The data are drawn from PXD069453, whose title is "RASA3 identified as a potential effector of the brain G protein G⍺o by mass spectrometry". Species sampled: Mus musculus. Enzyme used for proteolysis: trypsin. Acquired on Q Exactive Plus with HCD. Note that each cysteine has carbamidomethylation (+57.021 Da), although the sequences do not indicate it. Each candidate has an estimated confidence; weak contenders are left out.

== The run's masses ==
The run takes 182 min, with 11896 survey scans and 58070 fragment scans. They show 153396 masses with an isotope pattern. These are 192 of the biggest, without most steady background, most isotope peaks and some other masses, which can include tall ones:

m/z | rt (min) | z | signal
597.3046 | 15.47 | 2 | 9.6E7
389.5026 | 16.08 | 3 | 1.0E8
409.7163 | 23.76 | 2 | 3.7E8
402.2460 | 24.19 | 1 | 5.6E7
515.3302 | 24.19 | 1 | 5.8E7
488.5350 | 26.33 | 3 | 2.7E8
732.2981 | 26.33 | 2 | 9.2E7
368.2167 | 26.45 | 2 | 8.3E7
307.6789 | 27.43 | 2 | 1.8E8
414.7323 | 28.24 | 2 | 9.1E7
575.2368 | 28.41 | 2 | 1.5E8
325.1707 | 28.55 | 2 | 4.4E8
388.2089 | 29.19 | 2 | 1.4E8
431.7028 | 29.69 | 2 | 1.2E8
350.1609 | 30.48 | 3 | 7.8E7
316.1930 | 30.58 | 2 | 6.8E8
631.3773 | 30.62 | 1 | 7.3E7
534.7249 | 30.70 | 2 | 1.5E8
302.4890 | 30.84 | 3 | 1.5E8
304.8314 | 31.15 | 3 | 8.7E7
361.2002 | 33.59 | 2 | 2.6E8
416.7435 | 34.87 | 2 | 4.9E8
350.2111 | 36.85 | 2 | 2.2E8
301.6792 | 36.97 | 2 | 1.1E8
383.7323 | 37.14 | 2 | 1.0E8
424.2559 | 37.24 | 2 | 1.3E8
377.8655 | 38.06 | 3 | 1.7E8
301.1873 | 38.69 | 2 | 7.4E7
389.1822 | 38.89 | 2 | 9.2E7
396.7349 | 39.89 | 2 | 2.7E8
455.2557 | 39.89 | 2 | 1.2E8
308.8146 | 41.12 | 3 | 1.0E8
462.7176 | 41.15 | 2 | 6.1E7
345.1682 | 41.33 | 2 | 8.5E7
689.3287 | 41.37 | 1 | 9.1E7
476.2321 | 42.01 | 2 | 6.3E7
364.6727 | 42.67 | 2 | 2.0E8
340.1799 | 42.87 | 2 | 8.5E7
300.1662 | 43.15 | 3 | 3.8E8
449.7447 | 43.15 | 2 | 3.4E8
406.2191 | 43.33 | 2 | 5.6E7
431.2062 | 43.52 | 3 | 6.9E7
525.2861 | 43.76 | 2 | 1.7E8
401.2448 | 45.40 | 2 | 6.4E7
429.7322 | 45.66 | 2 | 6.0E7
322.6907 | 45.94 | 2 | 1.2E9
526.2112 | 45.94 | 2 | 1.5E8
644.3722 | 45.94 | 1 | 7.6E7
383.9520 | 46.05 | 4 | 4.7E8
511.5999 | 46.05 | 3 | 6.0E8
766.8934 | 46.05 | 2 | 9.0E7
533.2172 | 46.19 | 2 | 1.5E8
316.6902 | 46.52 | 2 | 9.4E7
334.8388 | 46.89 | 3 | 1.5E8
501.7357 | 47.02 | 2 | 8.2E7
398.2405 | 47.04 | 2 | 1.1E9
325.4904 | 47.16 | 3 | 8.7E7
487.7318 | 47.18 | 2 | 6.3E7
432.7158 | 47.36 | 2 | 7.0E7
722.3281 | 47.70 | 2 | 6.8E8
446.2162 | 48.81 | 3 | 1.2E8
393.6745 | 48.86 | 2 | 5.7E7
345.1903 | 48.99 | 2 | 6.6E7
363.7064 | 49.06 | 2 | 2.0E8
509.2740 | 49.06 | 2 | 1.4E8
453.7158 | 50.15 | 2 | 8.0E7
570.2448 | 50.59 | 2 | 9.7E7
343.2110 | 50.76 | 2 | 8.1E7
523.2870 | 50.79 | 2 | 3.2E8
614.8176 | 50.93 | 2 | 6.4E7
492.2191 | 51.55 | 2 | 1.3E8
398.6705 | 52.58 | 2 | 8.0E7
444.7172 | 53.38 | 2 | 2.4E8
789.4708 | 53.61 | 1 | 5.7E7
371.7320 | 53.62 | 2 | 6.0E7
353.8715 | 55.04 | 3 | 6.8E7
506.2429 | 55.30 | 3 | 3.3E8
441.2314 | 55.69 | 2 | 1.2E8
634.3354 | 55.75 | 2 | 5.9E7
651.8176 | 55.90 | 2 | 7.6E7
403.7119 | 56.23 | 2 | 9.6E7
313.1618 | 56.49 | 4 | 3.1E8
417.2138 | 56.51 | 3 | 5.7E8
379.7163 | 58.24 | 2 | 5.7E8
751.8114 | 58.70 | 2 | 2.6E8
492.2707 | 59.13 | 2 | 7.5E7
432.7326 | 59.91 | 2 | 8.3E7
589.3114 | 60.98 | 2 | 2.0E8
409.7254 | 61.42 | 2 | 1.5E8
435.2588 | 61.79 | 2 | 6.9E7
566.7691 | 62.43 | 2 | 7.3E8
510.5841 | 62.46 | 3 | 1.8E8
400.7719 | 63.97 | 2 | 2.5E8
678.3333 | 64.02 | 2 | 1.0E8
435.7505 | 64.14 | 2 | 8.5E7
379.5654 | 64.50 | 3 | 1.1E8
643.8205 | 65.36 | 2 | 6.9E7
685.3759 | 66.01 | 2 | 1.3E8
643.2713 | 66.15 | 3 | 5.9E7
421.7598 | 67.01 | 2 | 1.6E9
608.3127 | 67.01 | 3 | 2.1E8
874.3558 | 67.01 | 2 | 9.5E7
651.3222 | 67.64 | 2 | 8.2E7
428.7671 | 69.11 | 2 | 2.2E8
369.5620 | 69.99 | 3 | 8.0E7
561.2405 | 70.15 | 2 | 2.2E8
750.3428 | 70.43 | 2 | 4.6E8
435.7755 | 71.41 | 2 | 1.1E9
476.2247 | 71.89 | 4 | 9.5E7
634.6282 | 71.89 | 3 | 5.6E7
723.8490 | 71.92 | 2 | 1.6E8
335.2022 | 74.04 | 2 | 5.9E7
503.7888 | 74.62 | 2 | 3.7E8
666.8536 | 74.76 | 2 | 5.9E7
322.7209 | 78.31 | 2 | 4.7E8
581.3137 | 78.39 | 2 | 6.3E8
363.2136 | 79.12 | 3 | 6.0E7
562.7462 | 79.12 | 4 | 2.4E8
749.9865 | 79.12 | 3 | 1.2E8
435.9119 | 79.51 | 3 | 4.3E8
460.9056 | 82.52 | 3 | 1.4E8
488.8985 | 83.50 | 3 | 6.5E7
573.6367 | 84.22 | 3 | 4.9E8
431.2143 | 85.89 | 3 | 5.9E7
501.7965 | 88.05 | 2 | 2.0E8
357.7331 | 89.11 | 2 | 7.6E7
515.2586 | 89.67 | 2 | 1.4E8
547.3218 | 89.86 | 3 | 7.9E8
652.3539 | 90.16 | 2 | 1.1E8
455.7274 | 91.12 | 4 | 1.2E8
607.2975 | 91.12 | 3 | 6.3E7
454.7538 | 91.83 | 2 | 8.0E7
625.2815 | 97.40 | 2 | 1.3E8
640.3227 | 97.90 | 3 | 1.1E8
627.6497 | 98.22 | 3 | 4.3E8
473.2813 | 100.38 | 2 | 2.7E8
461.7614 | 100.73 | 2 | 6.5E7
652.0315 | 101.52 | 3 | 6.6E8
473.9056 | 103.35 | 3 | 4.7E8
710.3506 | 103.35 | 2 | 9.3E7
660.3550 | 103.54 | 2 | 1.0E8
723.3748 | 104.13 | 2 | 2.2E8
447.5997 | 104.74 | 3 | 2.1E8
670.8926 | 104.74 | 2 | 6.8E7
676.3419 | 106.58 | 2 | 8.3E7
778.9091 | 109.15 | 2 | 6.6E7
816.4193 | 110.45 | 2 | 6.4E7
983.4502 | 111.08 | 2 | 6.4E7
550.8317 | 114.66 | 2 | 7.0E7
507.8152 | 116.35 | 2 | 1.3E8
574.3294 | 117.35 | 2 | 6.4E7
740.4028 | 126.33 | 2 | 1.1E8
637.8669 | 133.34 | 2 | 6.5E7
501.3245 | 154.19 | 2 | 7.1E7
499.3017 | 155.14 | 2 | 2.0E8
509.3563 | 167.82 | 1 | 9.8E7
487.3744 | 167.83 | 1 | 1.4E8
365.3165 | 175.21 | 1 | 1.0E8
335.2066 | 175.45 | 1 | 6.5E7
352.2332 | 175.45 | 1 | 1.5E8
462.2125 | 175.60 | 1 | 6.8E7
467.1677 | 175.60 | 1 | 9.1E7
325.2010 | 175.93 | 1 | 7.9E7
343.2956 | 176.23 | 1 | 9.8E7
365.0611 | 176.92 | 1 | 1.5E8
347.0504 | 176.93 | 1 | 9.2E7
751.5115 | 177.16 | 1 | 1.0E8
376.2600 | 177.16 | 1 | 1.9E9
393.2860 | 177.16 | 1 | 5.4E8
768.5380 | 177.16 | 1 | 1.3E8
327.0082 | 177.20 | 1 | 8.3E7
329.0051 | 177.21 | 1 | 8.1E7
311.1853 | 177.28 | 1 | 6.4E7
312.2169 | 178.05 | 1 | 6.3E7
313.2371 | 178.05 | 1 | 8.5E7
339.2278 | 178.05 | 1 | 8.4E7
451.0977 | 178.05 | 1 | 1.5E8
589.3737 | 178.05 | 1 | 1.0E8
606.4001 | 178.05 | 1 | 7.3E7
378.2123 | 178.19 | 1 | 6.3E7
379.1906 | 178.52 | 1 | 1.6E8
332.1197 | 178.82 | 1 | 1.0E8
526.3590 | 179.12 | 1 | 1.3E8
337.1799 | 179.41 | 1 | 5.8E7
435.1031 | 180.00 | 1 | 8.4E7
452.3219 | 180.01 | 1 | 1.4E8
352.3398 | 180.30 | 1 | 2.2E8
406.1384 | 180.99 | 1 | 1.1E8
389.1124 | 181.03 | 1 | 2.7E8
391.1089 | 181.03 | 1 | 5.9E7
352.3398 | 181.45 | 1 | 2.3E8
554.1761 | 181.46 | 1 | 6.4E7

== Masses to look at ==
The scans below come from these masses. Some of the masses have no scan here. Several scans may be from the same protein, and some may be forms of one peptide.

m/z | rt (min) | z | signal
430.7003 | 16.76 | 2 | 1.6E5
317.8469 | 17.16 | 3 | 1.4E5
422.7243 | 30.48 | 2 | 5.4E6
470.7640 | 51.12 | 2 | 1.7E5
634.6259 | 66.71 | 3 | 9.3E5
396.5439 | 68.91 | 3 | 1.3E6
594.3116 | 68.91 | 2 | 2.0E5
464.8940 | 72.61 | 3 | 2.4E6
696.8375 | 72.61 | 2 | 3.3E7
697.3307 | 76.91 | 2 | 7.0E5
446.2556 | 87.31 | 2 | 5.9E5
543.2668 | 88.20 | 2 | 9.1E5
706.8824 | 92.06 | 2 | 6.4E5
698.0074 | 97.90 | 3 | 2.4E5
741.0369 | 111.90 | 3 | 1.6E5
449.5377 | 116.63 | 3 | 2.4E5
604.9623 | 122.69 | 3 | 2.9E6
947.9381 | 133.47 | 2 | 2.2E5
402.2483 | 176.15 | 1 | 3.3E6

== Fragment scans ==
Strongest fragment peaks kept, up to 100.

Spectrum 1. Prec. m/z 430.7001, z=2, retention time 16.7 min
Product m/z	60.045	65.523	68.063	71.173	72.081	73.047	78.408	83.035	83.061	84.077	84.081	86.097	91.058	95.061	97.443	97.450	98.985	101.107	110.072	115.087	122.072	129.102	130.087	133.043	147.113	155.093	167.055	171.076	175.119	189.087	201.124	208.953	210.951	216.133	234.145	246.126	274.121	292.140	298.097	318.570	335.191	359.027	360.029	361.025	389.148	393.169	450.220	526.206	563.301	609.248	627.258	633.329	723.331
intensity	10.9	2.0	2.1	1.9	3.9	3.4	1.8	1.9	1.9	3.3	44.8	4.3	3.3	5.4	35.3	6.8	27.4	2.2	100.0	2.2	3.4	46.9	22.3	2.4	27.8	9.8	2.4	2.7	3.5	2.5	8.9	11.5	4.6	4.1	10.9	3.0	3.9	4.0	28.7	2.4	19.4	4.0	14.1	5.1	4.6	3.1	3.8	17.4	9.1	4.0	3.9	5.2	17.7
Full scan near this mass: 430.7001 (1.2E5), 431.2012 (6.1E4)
Best candidate: HCLDTSK - 0.99
What each peak is:
147.11 y1
234.15 y2
335.19 y3
450.22 y4
563.30 y5
723.33 y6
298.10 b2
526.21 b4
627.26 b5
129.10 y1-H2O
130.09 y1-NH3
216.13 y2-H2O
393.17 b3-H2O
609.25 b5-H2O
171.08 int TS-H2O
189.09 int TS
246.13 int CL-CO
274.12 int CL
389.15 int CLD
60.05 imm S
84.08 imm K-NH3
86.10 imm L/I
101.11 imm K
110.07 imm H
133.04 imm C(cam)

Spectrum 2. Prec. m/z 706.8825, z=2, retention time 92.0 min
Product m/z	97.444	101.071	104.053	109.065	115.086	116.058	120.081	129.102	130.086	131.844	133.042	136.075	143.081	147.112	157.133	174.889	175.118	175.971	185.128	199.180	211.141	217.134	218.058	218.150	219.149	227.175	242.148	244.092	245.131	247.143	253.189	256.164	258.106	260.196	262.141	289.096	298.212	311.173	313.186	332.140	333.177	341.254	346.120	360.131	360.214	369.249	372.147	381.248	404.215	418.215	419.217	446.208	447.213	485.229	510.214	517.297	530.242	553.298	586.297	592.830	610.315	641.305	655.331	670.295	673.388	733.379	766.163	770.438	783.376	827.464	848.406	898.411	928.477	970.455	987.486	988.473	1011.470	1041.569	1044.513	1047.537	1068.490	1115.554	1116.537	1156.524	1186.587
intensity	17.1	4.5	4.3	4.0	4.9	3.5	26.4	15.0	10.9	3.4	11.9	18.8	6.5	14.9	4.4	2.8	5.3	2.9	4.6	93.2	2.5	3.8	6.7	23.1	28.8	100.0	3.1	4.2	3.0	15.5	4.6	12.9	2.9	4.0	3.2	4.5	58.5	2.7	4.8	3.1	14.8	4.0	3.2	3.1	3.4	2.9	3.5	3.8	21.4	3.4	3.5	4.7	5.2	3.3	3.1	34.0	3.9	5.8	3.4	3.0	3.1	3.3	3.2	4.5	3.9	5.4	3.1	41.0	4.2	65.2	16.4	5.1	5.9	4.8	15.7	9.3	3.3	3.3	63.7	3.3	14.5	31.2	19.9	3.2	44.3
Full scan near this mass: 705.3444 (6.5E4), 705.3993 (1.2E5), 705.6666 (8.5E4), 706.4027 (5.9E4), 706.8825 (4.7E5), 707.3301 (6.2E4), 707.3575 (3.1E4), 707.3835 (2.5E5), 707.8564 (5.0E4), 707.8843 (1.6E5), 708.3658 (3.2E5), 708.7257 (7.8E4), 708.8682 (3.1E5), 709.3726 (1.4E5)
Best candidate: LLAAGCGPGVLADAK - 0.99
What each peak is:
147.11 y1
218.15 y2
333.18 y3
404.22 y4
517.30 y5
673.39 y7
770.44 y8
827.46 y9
987.49 y10
1044.51 y11
1115.55 y12
1186.59 y13
227.18 b2
298.21 b3
369.25 b4
586.30 b6
129.10 y1-H2O
130.09 y1-NH3
970.46 y10-NH3
199.18 a2
341.25 a4
115.09 int AA-CO
143.08 int AA
157.13 int LA-CO
185.13 int LA
218.06 int GC
256.16 int LAA
258.11 int ADA
289.10 int AGC
311.17 int GPGV
313.19 int LAAG
346.12 int AGCG
360.13 int AAGC
553.30 int PGVLAD
133.04 imm C(cam)

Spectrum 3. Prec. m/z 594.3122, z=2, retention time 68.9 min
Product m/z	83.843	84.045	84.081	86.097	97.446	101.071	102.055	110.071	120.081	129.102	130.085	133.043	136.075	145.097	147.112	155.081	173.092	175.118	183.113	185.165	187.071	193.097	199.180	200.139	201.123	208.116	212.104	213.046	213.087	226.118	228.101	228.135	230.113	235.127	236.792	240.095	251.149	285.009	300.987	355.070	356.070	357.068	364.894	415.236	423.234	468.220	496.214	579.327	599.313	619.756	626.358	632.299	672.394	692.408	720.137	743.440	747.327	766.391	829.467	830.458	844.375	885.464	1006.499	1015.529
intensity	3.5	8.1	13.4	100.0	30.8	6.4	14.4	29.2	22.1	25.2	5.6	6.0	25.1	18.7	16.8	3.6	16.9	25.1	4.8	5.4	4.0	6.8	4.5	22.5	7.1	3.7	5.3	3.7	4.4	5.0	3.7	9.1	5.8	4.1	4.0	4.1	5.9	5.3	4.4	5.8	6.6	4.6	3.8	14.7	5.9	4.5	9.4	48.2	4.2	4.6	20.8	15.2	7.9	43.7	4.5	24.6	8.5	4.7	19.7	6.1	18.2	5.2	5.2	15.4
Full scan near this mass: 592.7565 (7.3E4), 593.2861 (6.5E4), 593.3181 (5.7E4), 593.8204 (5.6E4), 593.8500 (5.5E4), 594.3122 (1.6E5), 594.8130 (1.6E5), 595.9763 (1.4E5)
Best candidate: TAGEHLGVTFR - 0.99
What each peak is:
175.12 y1
423.23 y3
579.33 y5
692.41 y6
829.47 y7
415.24 y7++
1015.53 y9
173.09 b2
230.11 b3
496.21 b5
155.08 b2-H2O
212.10 b3-H2O
145.10 a2
468.22 a5
183.11 int VT-H2O
187.07 int GE
201.12 int VT
251.15 int HL
84.05 imm E-H2O
86.10 imm L/I
102.06 imm E
110.07 imm H
120.08 imm F

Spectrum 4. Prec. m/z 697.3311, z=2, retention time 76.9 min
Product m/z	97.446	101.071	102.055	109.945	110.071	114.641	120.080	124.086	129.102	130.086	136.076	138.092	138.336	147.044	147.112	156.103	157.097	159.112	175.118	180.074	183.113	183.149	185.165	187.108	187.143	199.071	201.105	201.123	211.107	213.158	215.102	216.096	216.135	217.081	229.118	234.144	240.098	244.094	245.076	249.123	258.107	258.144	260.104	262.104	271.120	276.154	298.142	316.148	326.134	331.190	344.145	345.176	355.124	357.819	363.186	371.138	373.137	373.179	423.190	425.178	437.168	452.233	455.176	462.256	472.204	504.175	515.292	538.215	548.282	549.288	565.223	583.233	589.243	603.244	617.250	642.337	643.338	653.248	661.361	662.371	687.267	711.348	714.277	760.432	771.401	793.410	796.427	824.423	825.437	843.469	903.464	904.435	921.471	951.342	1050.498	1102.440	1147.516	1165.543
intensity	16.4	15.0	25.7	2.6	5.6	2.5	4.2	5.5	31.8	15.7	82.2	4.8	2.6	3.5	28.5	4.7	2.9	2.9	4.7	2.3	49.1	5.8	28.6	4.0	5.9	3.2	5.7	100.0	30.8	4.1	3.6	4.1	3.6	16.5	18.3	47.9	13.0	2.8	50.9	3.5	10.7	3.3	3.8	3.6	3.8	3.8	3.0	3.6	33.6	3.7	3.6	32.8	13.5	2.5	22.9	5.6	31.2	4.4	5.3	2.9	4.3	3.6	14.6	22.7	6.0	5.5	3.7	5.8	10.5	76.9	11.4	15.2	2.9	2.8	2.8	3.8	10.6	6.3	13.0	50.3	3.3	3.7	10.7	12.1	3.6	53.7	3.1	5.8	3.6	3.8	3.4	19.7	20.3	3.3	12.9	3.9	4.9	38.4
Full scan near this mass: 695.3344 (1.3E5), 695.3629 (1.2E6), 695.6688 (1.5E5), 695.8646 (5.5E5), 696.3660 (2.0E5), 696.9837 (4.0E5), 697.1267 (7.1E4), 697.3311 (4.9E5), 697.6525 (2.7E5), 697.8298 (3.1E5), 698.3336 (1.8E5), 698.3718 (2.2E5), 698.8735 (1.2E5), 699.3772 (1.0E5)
Best candidate: EVDEQMLSVQ[Deamidated]SK - 0.99
What each peak is:
147.11 y1
234.14 y2
363.19 y3
462.26 y4
549.29 y5
662.37 y6
793.41 y7
921.47 y8
1165.54 y10
229.12 b2
344.15 b3
129.10 y1-H2O
130.09 y1-NH3
216.14 y2-H2O
345.18 y3-H2O
903.46 y8-H2O
904.44 y8-NH3
452.23 y8-H2O++
211.11 b2-H2O
326.13 b3-H2O
455.18 b4-H2O
583.23 b5-H2O
714.28 b6-H2O
102.06 a1
201.12 a2
316.15 a3
159.11 int SV-CO
187.11 int SV
199.07 int Q[Deamidated]S-H2O
215.10 int VD
217.08 int Q[Deamidated]S
240.10 int EQ-H2O
245.08 int DE
258.11 int EQ
260.10 int QM
355.12 int DEQ-H2O
373.14 int DEQ
472.20 int VDEQ
504.18 int DEQM
101.07 imm Q

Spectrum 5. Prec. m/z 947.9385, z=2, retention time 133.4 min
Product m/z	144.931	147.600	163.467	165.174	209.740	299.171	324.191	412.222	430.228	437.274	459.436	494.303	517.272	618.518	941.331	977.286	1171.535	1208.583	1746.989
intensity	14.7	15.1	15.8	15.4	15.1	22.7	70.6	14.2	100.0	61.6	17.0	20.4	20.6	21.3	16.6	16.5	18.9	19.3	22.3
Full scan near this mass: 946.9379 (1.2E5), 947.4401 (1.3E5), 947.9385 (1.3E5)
Best candidate: unassigned

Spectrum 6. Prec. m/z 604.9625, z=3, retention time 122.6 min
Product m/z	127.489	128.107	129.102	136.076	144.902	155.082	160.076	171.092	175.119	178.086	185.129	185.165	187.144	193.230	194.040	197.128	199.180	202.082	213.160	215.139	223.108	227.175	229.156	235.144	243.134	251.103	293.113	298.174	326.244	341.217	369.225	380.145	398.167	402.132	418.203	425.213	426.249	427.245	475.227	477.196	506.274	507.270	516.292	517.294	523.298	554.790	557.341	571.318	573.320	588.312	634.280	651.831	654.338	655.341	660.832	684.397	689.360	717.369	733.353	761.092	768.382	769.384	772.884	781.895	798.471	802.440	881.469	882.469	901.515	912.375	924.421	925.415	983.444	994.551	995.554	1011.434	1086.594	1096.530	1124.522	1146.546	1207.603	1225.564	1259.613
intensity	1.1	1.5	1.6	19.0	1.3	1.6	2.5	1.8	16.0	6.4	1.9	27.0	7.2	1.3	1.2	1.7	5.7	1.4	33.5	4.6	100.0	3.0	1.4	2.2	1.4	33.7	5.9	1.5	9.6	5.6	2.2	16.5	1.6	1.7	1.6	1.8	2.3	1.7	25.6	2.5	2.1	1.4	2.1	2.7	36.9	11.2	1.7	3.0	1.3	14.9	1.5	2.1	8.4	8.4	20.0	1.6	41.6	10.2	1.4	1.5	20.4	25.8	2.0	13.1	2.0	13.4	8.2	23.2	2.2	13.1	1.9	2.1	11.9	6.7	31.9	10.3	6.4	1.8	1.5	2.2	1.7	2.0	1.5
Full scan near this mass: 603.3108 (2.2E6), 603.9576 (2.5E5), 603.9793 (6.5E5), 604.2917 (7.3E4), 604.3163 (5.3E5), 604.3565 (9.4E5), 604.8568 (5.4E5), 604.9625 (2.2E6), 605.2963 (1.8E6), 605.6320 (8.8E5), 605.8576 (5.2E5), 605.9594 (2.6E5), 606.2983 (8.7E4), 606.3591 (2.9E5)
Best candidate: no confident match
A peptide near this m/z would explain some peaks: LVLLNMPGPPR [z=2] - y1 175.12, b2 213.16, b3 326.24, y3 369.23, y4 426.25, y5 523.30, y6 654.34, y7 768.38, y8 881.47, y9 994.55

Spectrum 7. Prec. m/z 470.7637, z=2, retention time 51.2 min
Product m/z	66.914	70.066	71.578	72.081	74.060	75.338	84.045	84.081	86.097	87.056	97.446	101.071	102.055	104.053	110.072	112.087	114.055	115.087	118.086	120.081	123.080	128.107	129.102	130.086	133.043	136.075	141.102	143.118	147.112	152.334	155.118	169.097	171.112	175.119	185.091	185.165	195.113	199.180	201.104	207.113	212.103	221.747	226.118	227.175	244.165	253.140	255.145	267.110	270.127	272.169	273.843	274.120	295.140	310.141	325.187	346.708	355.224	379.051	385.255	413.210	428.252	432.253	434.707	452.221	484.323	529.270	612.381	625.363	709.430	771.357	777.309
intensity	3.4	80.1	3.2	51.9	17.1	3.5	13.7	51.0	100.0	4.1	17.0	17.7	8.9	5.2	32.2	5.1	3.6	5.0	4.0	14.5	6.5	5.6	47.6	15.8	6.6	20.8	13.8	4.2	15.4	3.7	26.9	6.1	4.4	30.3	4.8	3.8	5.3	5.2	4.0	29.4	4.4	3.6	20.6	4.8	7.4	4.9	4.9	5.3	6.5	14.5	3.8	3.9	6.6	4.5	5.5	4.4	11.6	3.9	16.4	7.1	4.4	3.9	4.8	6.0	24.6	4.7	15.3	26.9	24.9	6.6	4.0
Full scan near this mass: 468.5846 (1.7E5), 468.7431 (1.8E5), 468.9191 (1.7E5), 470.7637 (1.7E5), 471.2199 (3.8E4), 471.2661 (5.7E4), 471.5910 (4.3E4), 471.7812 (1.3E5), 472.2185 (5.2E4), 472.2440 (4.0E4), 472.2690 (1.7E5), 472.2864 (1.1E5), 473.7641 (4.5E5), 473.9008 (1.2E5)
Best candidate: GSSPQVLPR - 0.99
What each peak is:
175.12 y1
272.17 y2
385.26 y3
484.32 y4
612.38 y5
709.43 y6
355.22 y6++
255.15 y2-NH3
346.71 y6-NH3++
325.19 int PQV
70.07 imm P
72.08 imm V
84.05 imm Q-NH3
86.10 imm L/I
101.07 imm Q
112.09 imm R-NH3

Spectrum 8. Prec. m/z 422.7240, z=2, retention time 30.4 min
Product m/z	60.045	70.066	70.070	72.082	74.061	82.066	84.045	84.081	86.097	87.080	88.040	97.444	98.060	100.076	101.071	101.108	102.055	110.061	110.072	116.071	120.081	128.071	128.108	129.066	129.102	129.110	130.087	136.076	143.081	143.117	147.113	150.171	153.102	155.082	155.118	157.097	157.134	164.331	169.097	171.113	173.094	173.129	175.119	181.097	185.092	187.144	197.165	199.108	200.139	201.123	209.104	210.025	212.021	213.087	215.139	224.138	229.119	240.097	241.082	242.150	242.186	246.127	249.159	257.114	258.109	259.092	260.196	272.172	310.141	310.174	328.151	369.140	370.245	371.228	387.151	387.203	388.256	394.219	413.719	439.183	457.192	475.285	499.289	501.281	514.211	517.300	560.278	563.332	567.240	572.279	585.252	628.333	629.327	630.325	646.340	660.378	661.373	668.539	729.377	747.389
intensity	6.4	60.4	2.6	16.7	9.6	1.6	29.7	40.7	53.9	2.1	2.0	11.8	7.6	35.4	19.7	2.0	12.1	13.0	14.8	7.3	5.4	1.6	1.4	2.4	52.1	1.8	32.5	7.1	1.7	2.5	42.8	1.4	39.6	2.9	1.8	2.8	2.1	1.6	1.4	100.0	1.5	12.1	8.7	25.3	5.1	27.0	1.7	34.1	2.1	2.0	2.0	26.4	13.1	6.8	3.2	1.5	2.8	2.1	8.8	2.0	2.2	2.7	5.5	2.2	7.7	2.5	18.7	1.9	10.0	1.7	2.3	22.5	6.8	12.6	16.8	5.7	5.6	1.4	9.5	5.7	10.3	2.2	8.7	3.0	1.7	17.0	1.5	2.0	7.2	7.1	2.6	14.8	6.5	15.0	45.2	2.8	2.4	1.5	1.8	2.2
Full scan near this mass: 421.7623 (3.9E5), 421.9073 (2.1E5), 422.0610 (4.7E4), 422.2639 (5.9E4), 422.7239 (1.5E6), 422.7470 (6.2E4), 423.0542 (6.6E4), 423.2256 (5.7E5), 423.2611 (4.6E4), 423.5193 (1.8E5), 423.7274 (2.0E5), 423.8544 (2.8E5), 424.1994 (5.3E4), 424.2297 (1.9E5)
Best candidate: EETPGALK - 0.95
What each peak is:
147.11 y1
260.20 y2
388.26 y4
259.09 b2
457.19 b4
514.21 b5
585.25 b6
129.10 y1-H2O
130.09 y1-NH3
242.19 y2-H2O
370.25 y4-H2O
371.23 y4-NH3
241.08 b2-H2O
439.18 b4-H2O
567.24 b6-H2O
102.06 a1
413.72 parent-H2O++
242.15 int GAL
310.14 int ETP-H2O
328.15 int ETP
70.07 imm P
74.06 imm T
84.05 imm E-H2O
84.08 imm K-NH3
86.10 imm L/I
101.11 imm K

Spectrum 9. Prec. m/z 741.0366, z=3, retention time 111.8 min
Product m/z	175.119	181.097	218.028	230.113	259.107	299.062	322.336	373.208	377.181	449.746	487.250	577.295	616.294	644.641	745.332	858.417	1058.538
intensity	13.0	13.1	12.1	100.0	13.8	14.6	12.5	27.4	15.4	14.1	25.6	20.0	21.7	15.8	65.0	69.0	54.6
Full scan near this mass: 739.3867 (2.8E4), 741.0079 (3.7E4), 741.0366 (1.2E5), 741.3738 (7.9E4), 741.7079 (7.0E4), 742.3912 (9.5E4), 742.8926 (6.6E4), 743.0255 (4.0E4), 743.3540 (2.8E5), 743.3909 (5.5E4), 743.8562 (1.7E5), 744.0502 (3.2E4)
Best candidate: no peptide assigned

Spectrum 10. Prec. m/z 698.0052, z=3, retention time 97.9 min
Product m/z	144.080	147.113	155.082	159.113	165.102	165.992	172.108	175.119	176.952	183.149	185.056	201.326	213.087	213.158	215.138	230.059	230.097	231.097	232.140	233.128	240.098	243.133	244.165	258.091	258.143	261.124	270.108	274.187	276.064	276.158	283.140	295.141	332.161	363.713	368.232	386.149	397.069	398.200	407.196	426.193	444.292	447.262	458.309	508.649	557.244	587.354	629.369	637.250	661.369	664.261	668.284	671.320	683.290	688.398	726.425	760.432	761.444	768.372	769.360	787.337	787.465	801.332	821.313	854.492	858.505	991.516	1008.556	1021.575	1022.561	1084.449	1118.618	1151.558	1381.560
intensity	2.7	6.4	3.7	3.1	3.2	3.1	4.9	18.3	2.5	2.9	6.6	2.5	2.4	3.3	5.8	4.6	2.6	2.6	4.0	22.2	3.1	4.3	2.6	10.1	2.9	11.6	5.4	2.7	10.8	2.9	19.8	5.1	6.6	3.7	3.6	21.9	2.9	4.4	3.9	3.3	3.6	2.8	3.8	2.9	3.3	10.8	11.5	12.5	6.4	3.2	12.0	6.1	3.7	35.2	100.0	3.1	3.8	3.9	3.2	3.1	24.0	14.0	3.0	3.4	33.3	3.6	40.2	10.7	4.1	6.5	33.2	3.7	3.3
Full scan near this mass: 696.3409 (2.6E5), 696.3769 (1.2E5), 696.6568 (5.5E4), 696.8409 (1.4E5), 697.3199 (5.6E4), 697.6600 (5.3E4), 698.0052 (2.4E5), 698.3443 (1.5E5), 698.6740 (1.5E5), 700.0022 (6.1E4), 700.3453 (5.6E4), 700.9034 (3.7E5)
Best candidate: GPDGVCIPCQPGQPGQLVGR - 0.99
What each peak is:
175.12 y1
232.14 y2
444.29 y4
629.37 y6
726.43 y7
363.71 y7++
854.49 y8
1008.56 y10
155.08 b2
270.11 b3
426.19 b5
1084.45 b10
991.52 y10-NH3
398.20 a5
283.14 int QPG
386.15 int PCQ
668.28 int PCQPGQ

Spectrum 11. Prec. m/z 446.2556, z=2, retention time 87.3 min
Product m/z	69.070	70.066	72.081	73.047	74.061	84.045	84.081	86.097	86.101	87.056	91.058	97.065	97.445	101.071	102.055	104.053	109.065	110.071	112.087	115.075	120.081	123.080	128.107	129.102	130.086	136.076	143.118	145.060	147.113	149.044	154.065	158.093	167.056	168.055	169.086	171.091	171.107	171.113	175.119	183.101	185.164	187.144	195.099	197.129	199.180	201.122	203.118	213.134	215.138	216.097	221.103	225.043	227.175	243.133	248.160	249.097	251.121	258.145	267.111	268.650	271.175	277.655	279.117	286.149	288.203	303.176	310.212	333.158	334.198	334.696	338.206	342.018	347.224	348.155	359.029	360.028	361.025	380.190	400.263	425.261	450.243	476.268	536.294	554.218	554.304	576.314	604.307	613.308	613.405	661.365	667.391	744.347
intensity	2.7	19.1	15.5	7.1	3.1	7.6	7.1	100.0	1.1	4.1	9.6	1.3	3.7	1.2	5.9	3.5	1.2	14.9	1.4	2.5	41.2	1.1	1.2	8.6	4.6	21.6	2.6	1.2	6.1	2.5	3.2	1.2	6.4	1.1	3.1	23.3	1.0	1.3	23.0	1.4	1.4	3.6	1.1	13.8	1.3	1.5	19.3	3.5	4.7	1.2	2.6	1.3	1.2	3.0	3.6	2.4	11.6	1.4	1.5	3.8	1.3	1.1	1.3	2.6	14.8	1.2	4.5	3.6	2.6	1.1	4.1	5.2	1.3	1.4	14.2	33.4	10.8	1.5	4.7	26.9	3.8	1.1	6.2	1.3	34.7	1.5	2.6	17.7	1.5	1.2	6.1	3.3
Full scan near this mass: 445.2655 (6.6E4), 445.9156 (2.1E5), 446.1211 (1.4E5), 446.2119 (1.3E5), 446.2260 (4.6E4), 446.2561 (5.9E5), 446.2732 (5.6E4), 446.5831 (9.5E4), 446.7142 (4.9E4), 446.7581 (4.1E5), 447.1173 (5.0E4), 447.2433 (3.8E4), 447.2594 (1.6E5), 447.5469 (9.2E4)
Best candidate: [Gln->pyro-Glu]-QLIEHLR - 0.99
What each peak is:
175.12 y1
288.20 y2
425.26 y3
554.30 y4
277.66 y4++
667.39 y5
334.20 y5++
338.21 b3
604.31 b5
158.09 y1-NH3
271.18 y2-NH3
536.29 y4-H2O
268.65 y4-H2O++
84.05 a1
197.13 a2
310.21 a3
576.31 a5
199.18 int LI-CO
215.14 int IE-CO
227.18 int LI
243.13 int IE
249.10 int EH-H2O
267.11 int EH
380.19 int IEH
86.10 imm L/I
101.07 imm Q
102.06 imm E
110.07 imm H
112.09 imm R-NH3

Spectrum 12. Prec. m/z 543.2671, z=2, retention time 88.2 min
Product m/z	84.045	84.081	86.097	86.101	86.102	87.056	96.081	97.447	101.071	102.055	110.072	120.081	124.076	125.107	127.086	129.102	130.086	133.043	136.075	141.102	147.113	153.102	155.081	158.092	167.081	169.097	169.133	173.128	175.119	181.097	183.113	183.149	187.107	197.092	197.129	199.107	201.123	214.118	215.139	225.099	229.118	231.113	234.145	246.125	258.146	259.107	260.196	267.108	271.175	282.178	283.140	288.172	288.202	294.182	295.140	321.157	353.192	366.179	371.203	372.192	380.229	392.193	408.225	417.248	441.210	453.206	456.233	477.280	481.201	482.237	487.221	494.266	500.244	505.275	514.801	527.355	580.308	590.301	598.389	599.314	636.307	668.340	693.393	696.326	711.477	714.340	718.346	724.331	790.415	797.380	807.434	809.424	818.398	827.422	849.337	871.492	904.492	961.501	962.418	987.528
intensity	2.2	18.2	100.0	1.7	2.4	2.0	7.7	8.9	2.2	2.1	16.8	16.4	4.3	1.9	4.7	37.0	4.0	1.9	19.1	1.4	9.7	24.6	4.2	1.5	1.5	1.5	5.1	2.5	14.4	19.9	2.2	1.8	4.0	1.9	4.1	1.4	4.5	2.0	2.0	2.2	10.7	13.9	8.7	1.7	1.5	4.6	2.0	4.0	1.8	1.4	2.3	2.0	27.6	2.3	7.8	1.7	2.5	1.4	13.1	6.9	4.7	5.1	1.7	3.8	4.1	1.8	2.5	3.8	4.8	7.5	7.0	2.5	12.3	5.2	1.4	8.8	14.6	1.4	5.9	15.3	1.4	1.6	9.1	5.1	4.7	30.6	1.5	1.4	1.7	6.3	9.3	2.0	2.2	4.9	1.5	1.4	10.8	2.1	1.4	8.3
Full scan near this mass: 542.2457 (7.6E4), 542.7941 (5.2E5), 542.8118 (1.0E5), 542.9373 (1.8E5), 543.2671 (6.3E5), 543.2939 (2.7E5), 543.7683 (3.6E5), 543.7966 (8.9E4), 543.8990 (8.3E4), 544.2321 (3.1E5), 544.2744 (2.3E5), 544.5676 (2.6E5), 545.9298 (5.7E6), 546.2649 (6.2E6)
Best candidate: [Gln->pyro-Glu]-QFLDVEHSK - 0.99
What each peak is:
147.11 y1
234.15 y2
371.20 y3
500.24 y4
599.31 y5
714.34 y6
827.42 y7
259.11 b2
372.19 b3
487.22 b4
129.10 y1-H2O
130.09 y1-NH3
353.19 y3-H2O
482.24 y4-H2O
696.33 y6-H2O
84.05 a1
231.11 a2
201.12 int LD-CO
225.10 int HS
229.12 int LD
267.11 int EH
366.18 int VEH
453.21 int VEHS
481.20 int DVEH
84.08 imm K-NH3
86.10 imm L/I
101.07 imm Q
102.06 imm E
110.07 imm H
120.08 imm F

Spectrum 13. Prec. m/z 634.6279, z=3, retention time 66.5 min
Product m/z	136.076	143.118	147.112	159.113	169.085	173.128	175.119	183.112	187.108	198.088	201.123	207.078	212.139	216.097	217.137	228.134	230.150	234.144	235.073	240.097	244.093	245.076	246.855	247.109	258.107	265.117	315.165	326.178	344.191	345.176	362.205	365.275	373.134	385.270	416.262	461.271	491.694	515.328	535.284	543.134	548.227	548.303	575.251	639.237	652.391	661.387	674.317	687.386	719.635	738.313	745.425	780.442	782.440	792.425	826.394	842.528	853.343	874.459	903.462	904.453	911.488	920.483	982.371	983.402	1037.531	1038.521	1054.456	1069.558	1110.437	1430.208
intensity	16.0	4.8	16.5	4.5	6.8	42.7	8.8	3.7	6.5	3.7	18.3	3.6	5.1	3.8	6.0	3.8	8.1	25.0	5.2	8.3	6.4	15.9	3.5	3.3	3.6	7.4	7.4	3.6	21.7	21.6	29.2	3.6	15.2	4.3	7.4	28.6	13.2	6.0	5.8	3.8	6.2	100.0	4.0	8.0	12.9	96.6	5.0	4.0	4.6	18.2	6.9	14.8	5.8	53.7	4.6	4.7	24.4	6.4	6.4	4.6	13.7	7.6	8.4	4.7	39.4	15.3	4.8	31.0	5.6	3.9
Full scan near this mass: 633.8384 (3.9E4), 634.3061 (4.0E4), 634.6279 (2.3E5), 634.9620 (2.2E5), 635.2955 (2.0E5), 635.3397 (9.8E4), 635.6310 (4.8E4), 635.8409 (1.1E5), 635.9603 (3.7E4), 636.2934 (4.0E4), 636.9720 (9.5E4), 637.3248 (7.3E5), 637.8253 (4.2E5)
Best candidate: M[Oxidation]SM[Oxidation]KEVDEQMLSVQSK - 0.99
What each peak is:
147.11 y1
234.14 y2
362.21 y3
461.27 y4
548.30 y5
661.39 y6
792.43 y7
920.48 y8
235.07 b2
639.24 b5
738.31 b6
853.34 b7
982.37 b8
491.69 b8++
1110.44 b9
344.19 y3-H2O
345.18 y3-NH3
903.46 y8-NH3
575.25 b5-CH4SO
674.32 b6-CH4SO
207.08 a2
159.11 int SV-CO
173.13 int LS-CO
183.11 int LS-H2O
187.11 int SV
198.09 int QS-H2O
201.12 int LS
216.10 int QS
228.13 int VQ
240.10 int EQ-H2O
245.08 int DE
258.11 int EQ
315.17 int SVQ
373.13 int DEQ

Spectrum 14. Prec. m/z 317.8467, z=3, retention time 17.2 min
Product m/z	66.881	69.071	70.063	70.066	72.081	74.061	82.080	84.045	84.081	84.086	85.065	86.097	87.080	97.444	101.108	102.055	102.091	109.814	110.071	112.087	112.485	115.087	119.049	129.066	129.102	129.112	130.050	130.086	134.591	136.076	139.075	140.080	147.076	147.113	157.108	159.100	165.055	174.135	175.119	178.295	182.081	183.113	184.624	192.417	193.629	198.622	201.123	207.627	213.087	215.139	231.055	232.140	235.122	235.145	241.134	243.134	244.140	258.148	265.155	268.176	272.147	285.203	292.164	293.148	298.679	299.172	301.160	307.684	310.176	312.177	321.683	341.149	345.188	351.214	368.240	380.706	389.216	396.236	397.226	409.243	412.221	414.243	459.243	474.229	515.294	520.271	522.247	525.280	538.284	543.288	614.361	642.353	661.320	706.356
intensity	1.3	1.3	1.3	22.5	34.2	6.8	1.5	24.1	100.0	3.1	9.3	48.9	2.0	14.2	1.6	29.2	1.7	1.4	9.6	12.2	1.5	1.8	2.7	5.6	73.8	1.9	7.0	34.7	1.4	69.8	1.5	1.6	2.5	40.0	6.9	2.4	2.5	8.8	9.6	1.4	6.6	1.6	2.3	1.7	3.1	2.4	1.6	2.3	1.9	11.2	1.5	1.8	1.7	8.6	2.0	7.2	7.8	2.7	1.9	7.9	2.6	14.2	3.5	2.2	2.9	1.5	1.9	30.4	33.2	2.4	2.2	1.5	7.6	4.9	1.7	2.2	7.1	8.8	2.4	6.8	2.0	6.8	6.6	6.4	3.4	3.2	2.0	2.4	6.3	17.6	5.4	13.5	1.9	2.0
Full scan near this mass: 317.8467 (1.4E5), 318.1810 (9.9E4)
Best candidate: RKEEVYK - 0.99
What each peak is:
147.11 y1
74.06 y1++
310.18 y2
409.24 y3
538.28 y4
285.20 b2
414.24 b3
207.63 b3++
543.29 b4
272.15 b4++
642.35 b5
321.68 b5++
129.10 y1-H2O
130.09 y1-NH3
292.16 y2-H2O
293.15 y2-NH3
147.08 y2-NH3++
520.27 y4-H2O
389.22 y6-H2O++
268.18 b2-NH3
134.59 b2-NH3++
396.24 b3-H2O
198.62 b3-H2O++
525.28 b4-H2O
129.11 a1
515.29 a4
614.36 a5
72.08 imm V
84.05 imm E-H2O
84.08 imm K-NH3
101.11 imm K
102.06 imm E
112.09 imm R-NH3
136.08 imm Y

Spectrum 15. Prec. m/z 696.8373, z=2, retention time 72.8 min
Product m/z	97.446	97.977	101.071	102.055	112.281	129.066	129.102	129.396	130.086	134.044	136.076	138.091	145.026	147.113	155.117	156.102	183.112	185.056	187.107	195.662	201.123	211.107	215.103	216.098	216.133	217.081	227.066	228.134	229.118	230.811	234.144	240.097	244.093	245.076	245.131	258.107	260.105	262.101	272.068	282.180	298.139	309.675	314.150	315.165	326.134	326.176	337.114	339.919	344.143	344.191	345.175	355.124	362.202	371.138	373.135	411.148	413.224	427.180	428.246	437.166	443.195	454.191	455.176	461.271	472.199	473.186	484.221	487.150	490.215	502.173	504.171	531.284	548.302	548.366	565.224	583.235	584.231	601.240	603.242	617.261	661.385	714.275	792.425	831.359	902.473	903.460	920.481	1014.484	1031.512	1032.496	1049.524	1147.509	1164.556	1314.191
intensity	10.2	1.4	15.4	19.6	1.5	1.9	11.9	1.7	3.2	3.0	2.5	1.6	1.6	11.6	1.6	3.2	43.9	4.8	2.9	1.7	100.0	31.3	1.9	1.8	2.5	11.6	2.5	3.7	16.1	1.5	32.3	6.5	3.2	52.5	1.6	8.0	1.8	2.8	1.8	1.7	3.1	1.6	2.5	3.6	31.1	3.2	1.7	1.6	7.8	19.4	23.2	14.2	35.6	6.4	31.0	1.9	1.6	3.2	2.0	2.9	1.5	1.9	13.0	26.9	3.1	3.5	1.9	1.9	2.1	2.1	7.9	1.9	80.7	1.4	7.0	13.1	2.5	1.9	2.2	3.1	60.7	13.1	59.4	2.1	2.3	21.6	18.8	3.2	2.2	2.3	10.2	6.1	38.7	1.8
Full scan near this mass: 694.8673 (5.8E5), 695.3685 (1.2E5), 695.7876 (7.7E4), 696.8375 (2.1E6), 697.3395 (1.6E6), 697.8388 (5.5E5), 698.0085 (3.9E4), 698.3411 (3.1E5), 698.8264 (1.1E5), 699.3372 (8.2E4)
Compared with scan 4, this peptide measures about 0.99 Da lighter. The peaks in common include scan 4's b2, b3, y1 and y2. Shifted by that mass: that scan's y3 to 362.20, y4 to 461.27, y5 to 548.30, y6 to 661.39, y7 to 792.43.
Best candidate: EVDEQMLSVQSK - 0.99
What each peak is:
147.11 y1
234.14 y2
362.20 y3
461.27 y4
548.30 y5
661.39 y6
792.43 y7
920.48 y8
1049.52 y9
1164.56 y10
229.12 b2
344.14 b3
473.19 b4
601.24 b5
129.10 y1-H2O
130.09 y1-NH3
216.13 y2-H2O
344.19 y3-H2O
345.18 y3-NH3
902.47 y8-H2O
903.46 y8-NH3
1031.51 y9-H2O
1032.50 y9-NH3
211.11 b2-H2O
326.13 b3-H2O
455.18 b4-H2O
583.24 b5-H2O
714.28 b6-H2O
102.06 a1
201.12 a2
187.11 int SV
215.10 int VD
216.10 int QS
217.08 int DE-CO
227.07 int DE-H2O
228.13 int VQ
240.10 int EQ-H2O
245.08 int DE
245.13 int ML
258.11 int EQ
260.11 int QM
315.17 int SVQ
355.12 int DEQ-H2O
373.14 int DEQ
428.25 int LSVQ
472.20 int VDEQ
504.17 int DEQM
101.07 imm Q

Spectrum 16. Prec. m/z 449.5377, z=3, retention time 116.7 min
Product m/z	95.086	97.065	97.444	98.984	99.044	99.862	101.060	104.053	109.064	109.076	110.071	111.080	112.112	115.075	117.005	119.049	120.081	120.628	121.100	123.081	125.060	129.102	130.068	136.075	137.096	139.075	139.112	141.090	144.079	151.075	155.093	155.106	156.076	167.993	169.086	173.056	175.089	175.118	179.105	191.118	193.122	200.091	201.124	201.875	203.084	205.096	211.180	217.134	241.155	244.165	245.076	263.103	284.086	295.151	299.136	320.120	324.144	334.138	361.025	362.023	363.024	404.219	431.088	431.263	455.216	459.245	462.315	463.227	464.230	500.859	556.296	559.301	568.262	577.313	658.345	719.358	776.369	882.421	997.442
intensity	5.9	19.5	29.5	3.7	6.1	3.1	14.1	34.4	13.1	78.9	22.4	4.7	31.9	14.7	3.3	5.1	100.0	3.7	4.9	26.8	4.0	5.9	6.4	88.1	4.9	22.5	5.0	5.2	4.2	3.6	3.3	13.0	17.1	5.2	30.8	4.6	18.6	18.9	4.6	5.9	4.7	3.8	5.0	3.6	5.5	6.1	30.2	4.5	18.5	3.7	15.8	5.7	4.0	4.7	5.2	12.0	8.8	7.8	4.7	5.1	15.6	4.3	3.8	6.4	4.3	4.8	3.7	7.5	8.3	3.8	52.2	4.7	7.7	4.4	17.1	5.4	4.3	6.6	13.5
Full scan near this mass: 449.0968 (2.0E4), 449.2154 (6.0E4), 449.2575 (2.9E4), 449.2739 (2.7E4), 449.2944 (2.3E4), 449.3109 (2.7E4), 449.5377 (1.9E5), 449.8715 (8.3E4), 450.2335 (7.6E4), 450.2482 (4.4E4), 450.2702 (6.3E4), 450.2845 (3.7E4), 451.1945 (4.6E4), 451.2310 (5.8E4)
Best candidate: MAFDYYPFHR - 0.99
What each peak is:
175.12 y1
459.25 y3
556.30 y4
719.36 y5
882.42 y6
997.44 y7
203.08 b2
295.15 y2-NH3
175.09 a2
334.14 int AFD
104.05 imm M
110.07 imm H
120.08 imm F
136.08 imm Y

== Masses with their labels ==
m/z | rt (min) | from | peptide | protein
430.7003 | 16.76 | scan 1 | HCLDTSK | Slc27a4
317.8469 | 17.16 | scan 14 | RKEEVYK | Ccdc22
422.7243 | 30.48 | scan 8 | EETPGALK | Rab3gap2
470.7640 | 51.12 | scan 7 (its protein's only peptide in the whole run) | GSSPQVLPR | Igsf11 (rests on one peptide)
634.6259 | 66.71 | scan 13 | M[Oxidation]SM[Oxidation]KEVDEQMLSVQSK | Tubb4a
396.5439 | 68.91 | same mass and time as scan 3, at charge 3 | TAGEHLGVTFR | Mpp2
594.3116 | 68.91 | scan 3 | TAGEHLGVTFR | Mpp2
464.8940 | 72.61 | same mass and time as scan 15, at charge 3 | EVDEQMLSVQSK | Tubb4a
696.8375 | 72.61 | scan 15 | EVDEQMLSVQSK | Tubb4a
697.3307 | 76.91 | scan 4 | EVDEQMLSVQ[Deamidated]SK | Tubb4a
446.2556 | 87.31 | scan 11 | [Gln->pyro-Glu]-QLIEHLR | Ccdc22
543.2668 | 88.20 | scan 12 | [Gln->pyro-Glu]-QFLDVEHSK | Fasn
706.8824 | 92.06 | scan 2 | LLAAGCGPGVLADAK | Phaf1
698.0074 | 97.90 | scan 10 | GPDGVCIPCQPGQPGQLVGR | Slc27a4
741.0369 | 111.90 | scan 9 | unassigned | -
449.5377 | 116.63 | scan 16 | MAFDYYPFHR | Bltp3a
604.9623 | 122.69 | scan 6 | unassigned | -
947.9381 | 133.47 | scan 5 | unassigned | -
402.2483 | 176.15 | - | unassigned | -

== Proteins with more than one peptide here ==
- Scans 1 and 10: 2 peptides of Long-chain fatty acid transport protein 4 (Slc27a4, Q91VE0). These scans cover residues 167-173 and 431-450 of its 643 residues.
- Scans 4, 13 and 15: 2 peptides of Tubulin beta-4A chain (Tubb4a, Q9D6F9). These scans cover residues 321-336 of its 444 residues.
- Scans 11 and 14: 2 peptides of Coiled-coil domain-containing protein 22 (Ccdc22, Q9JIG7). These scans cover residues 251-257 and 469-475 of its 627 residues.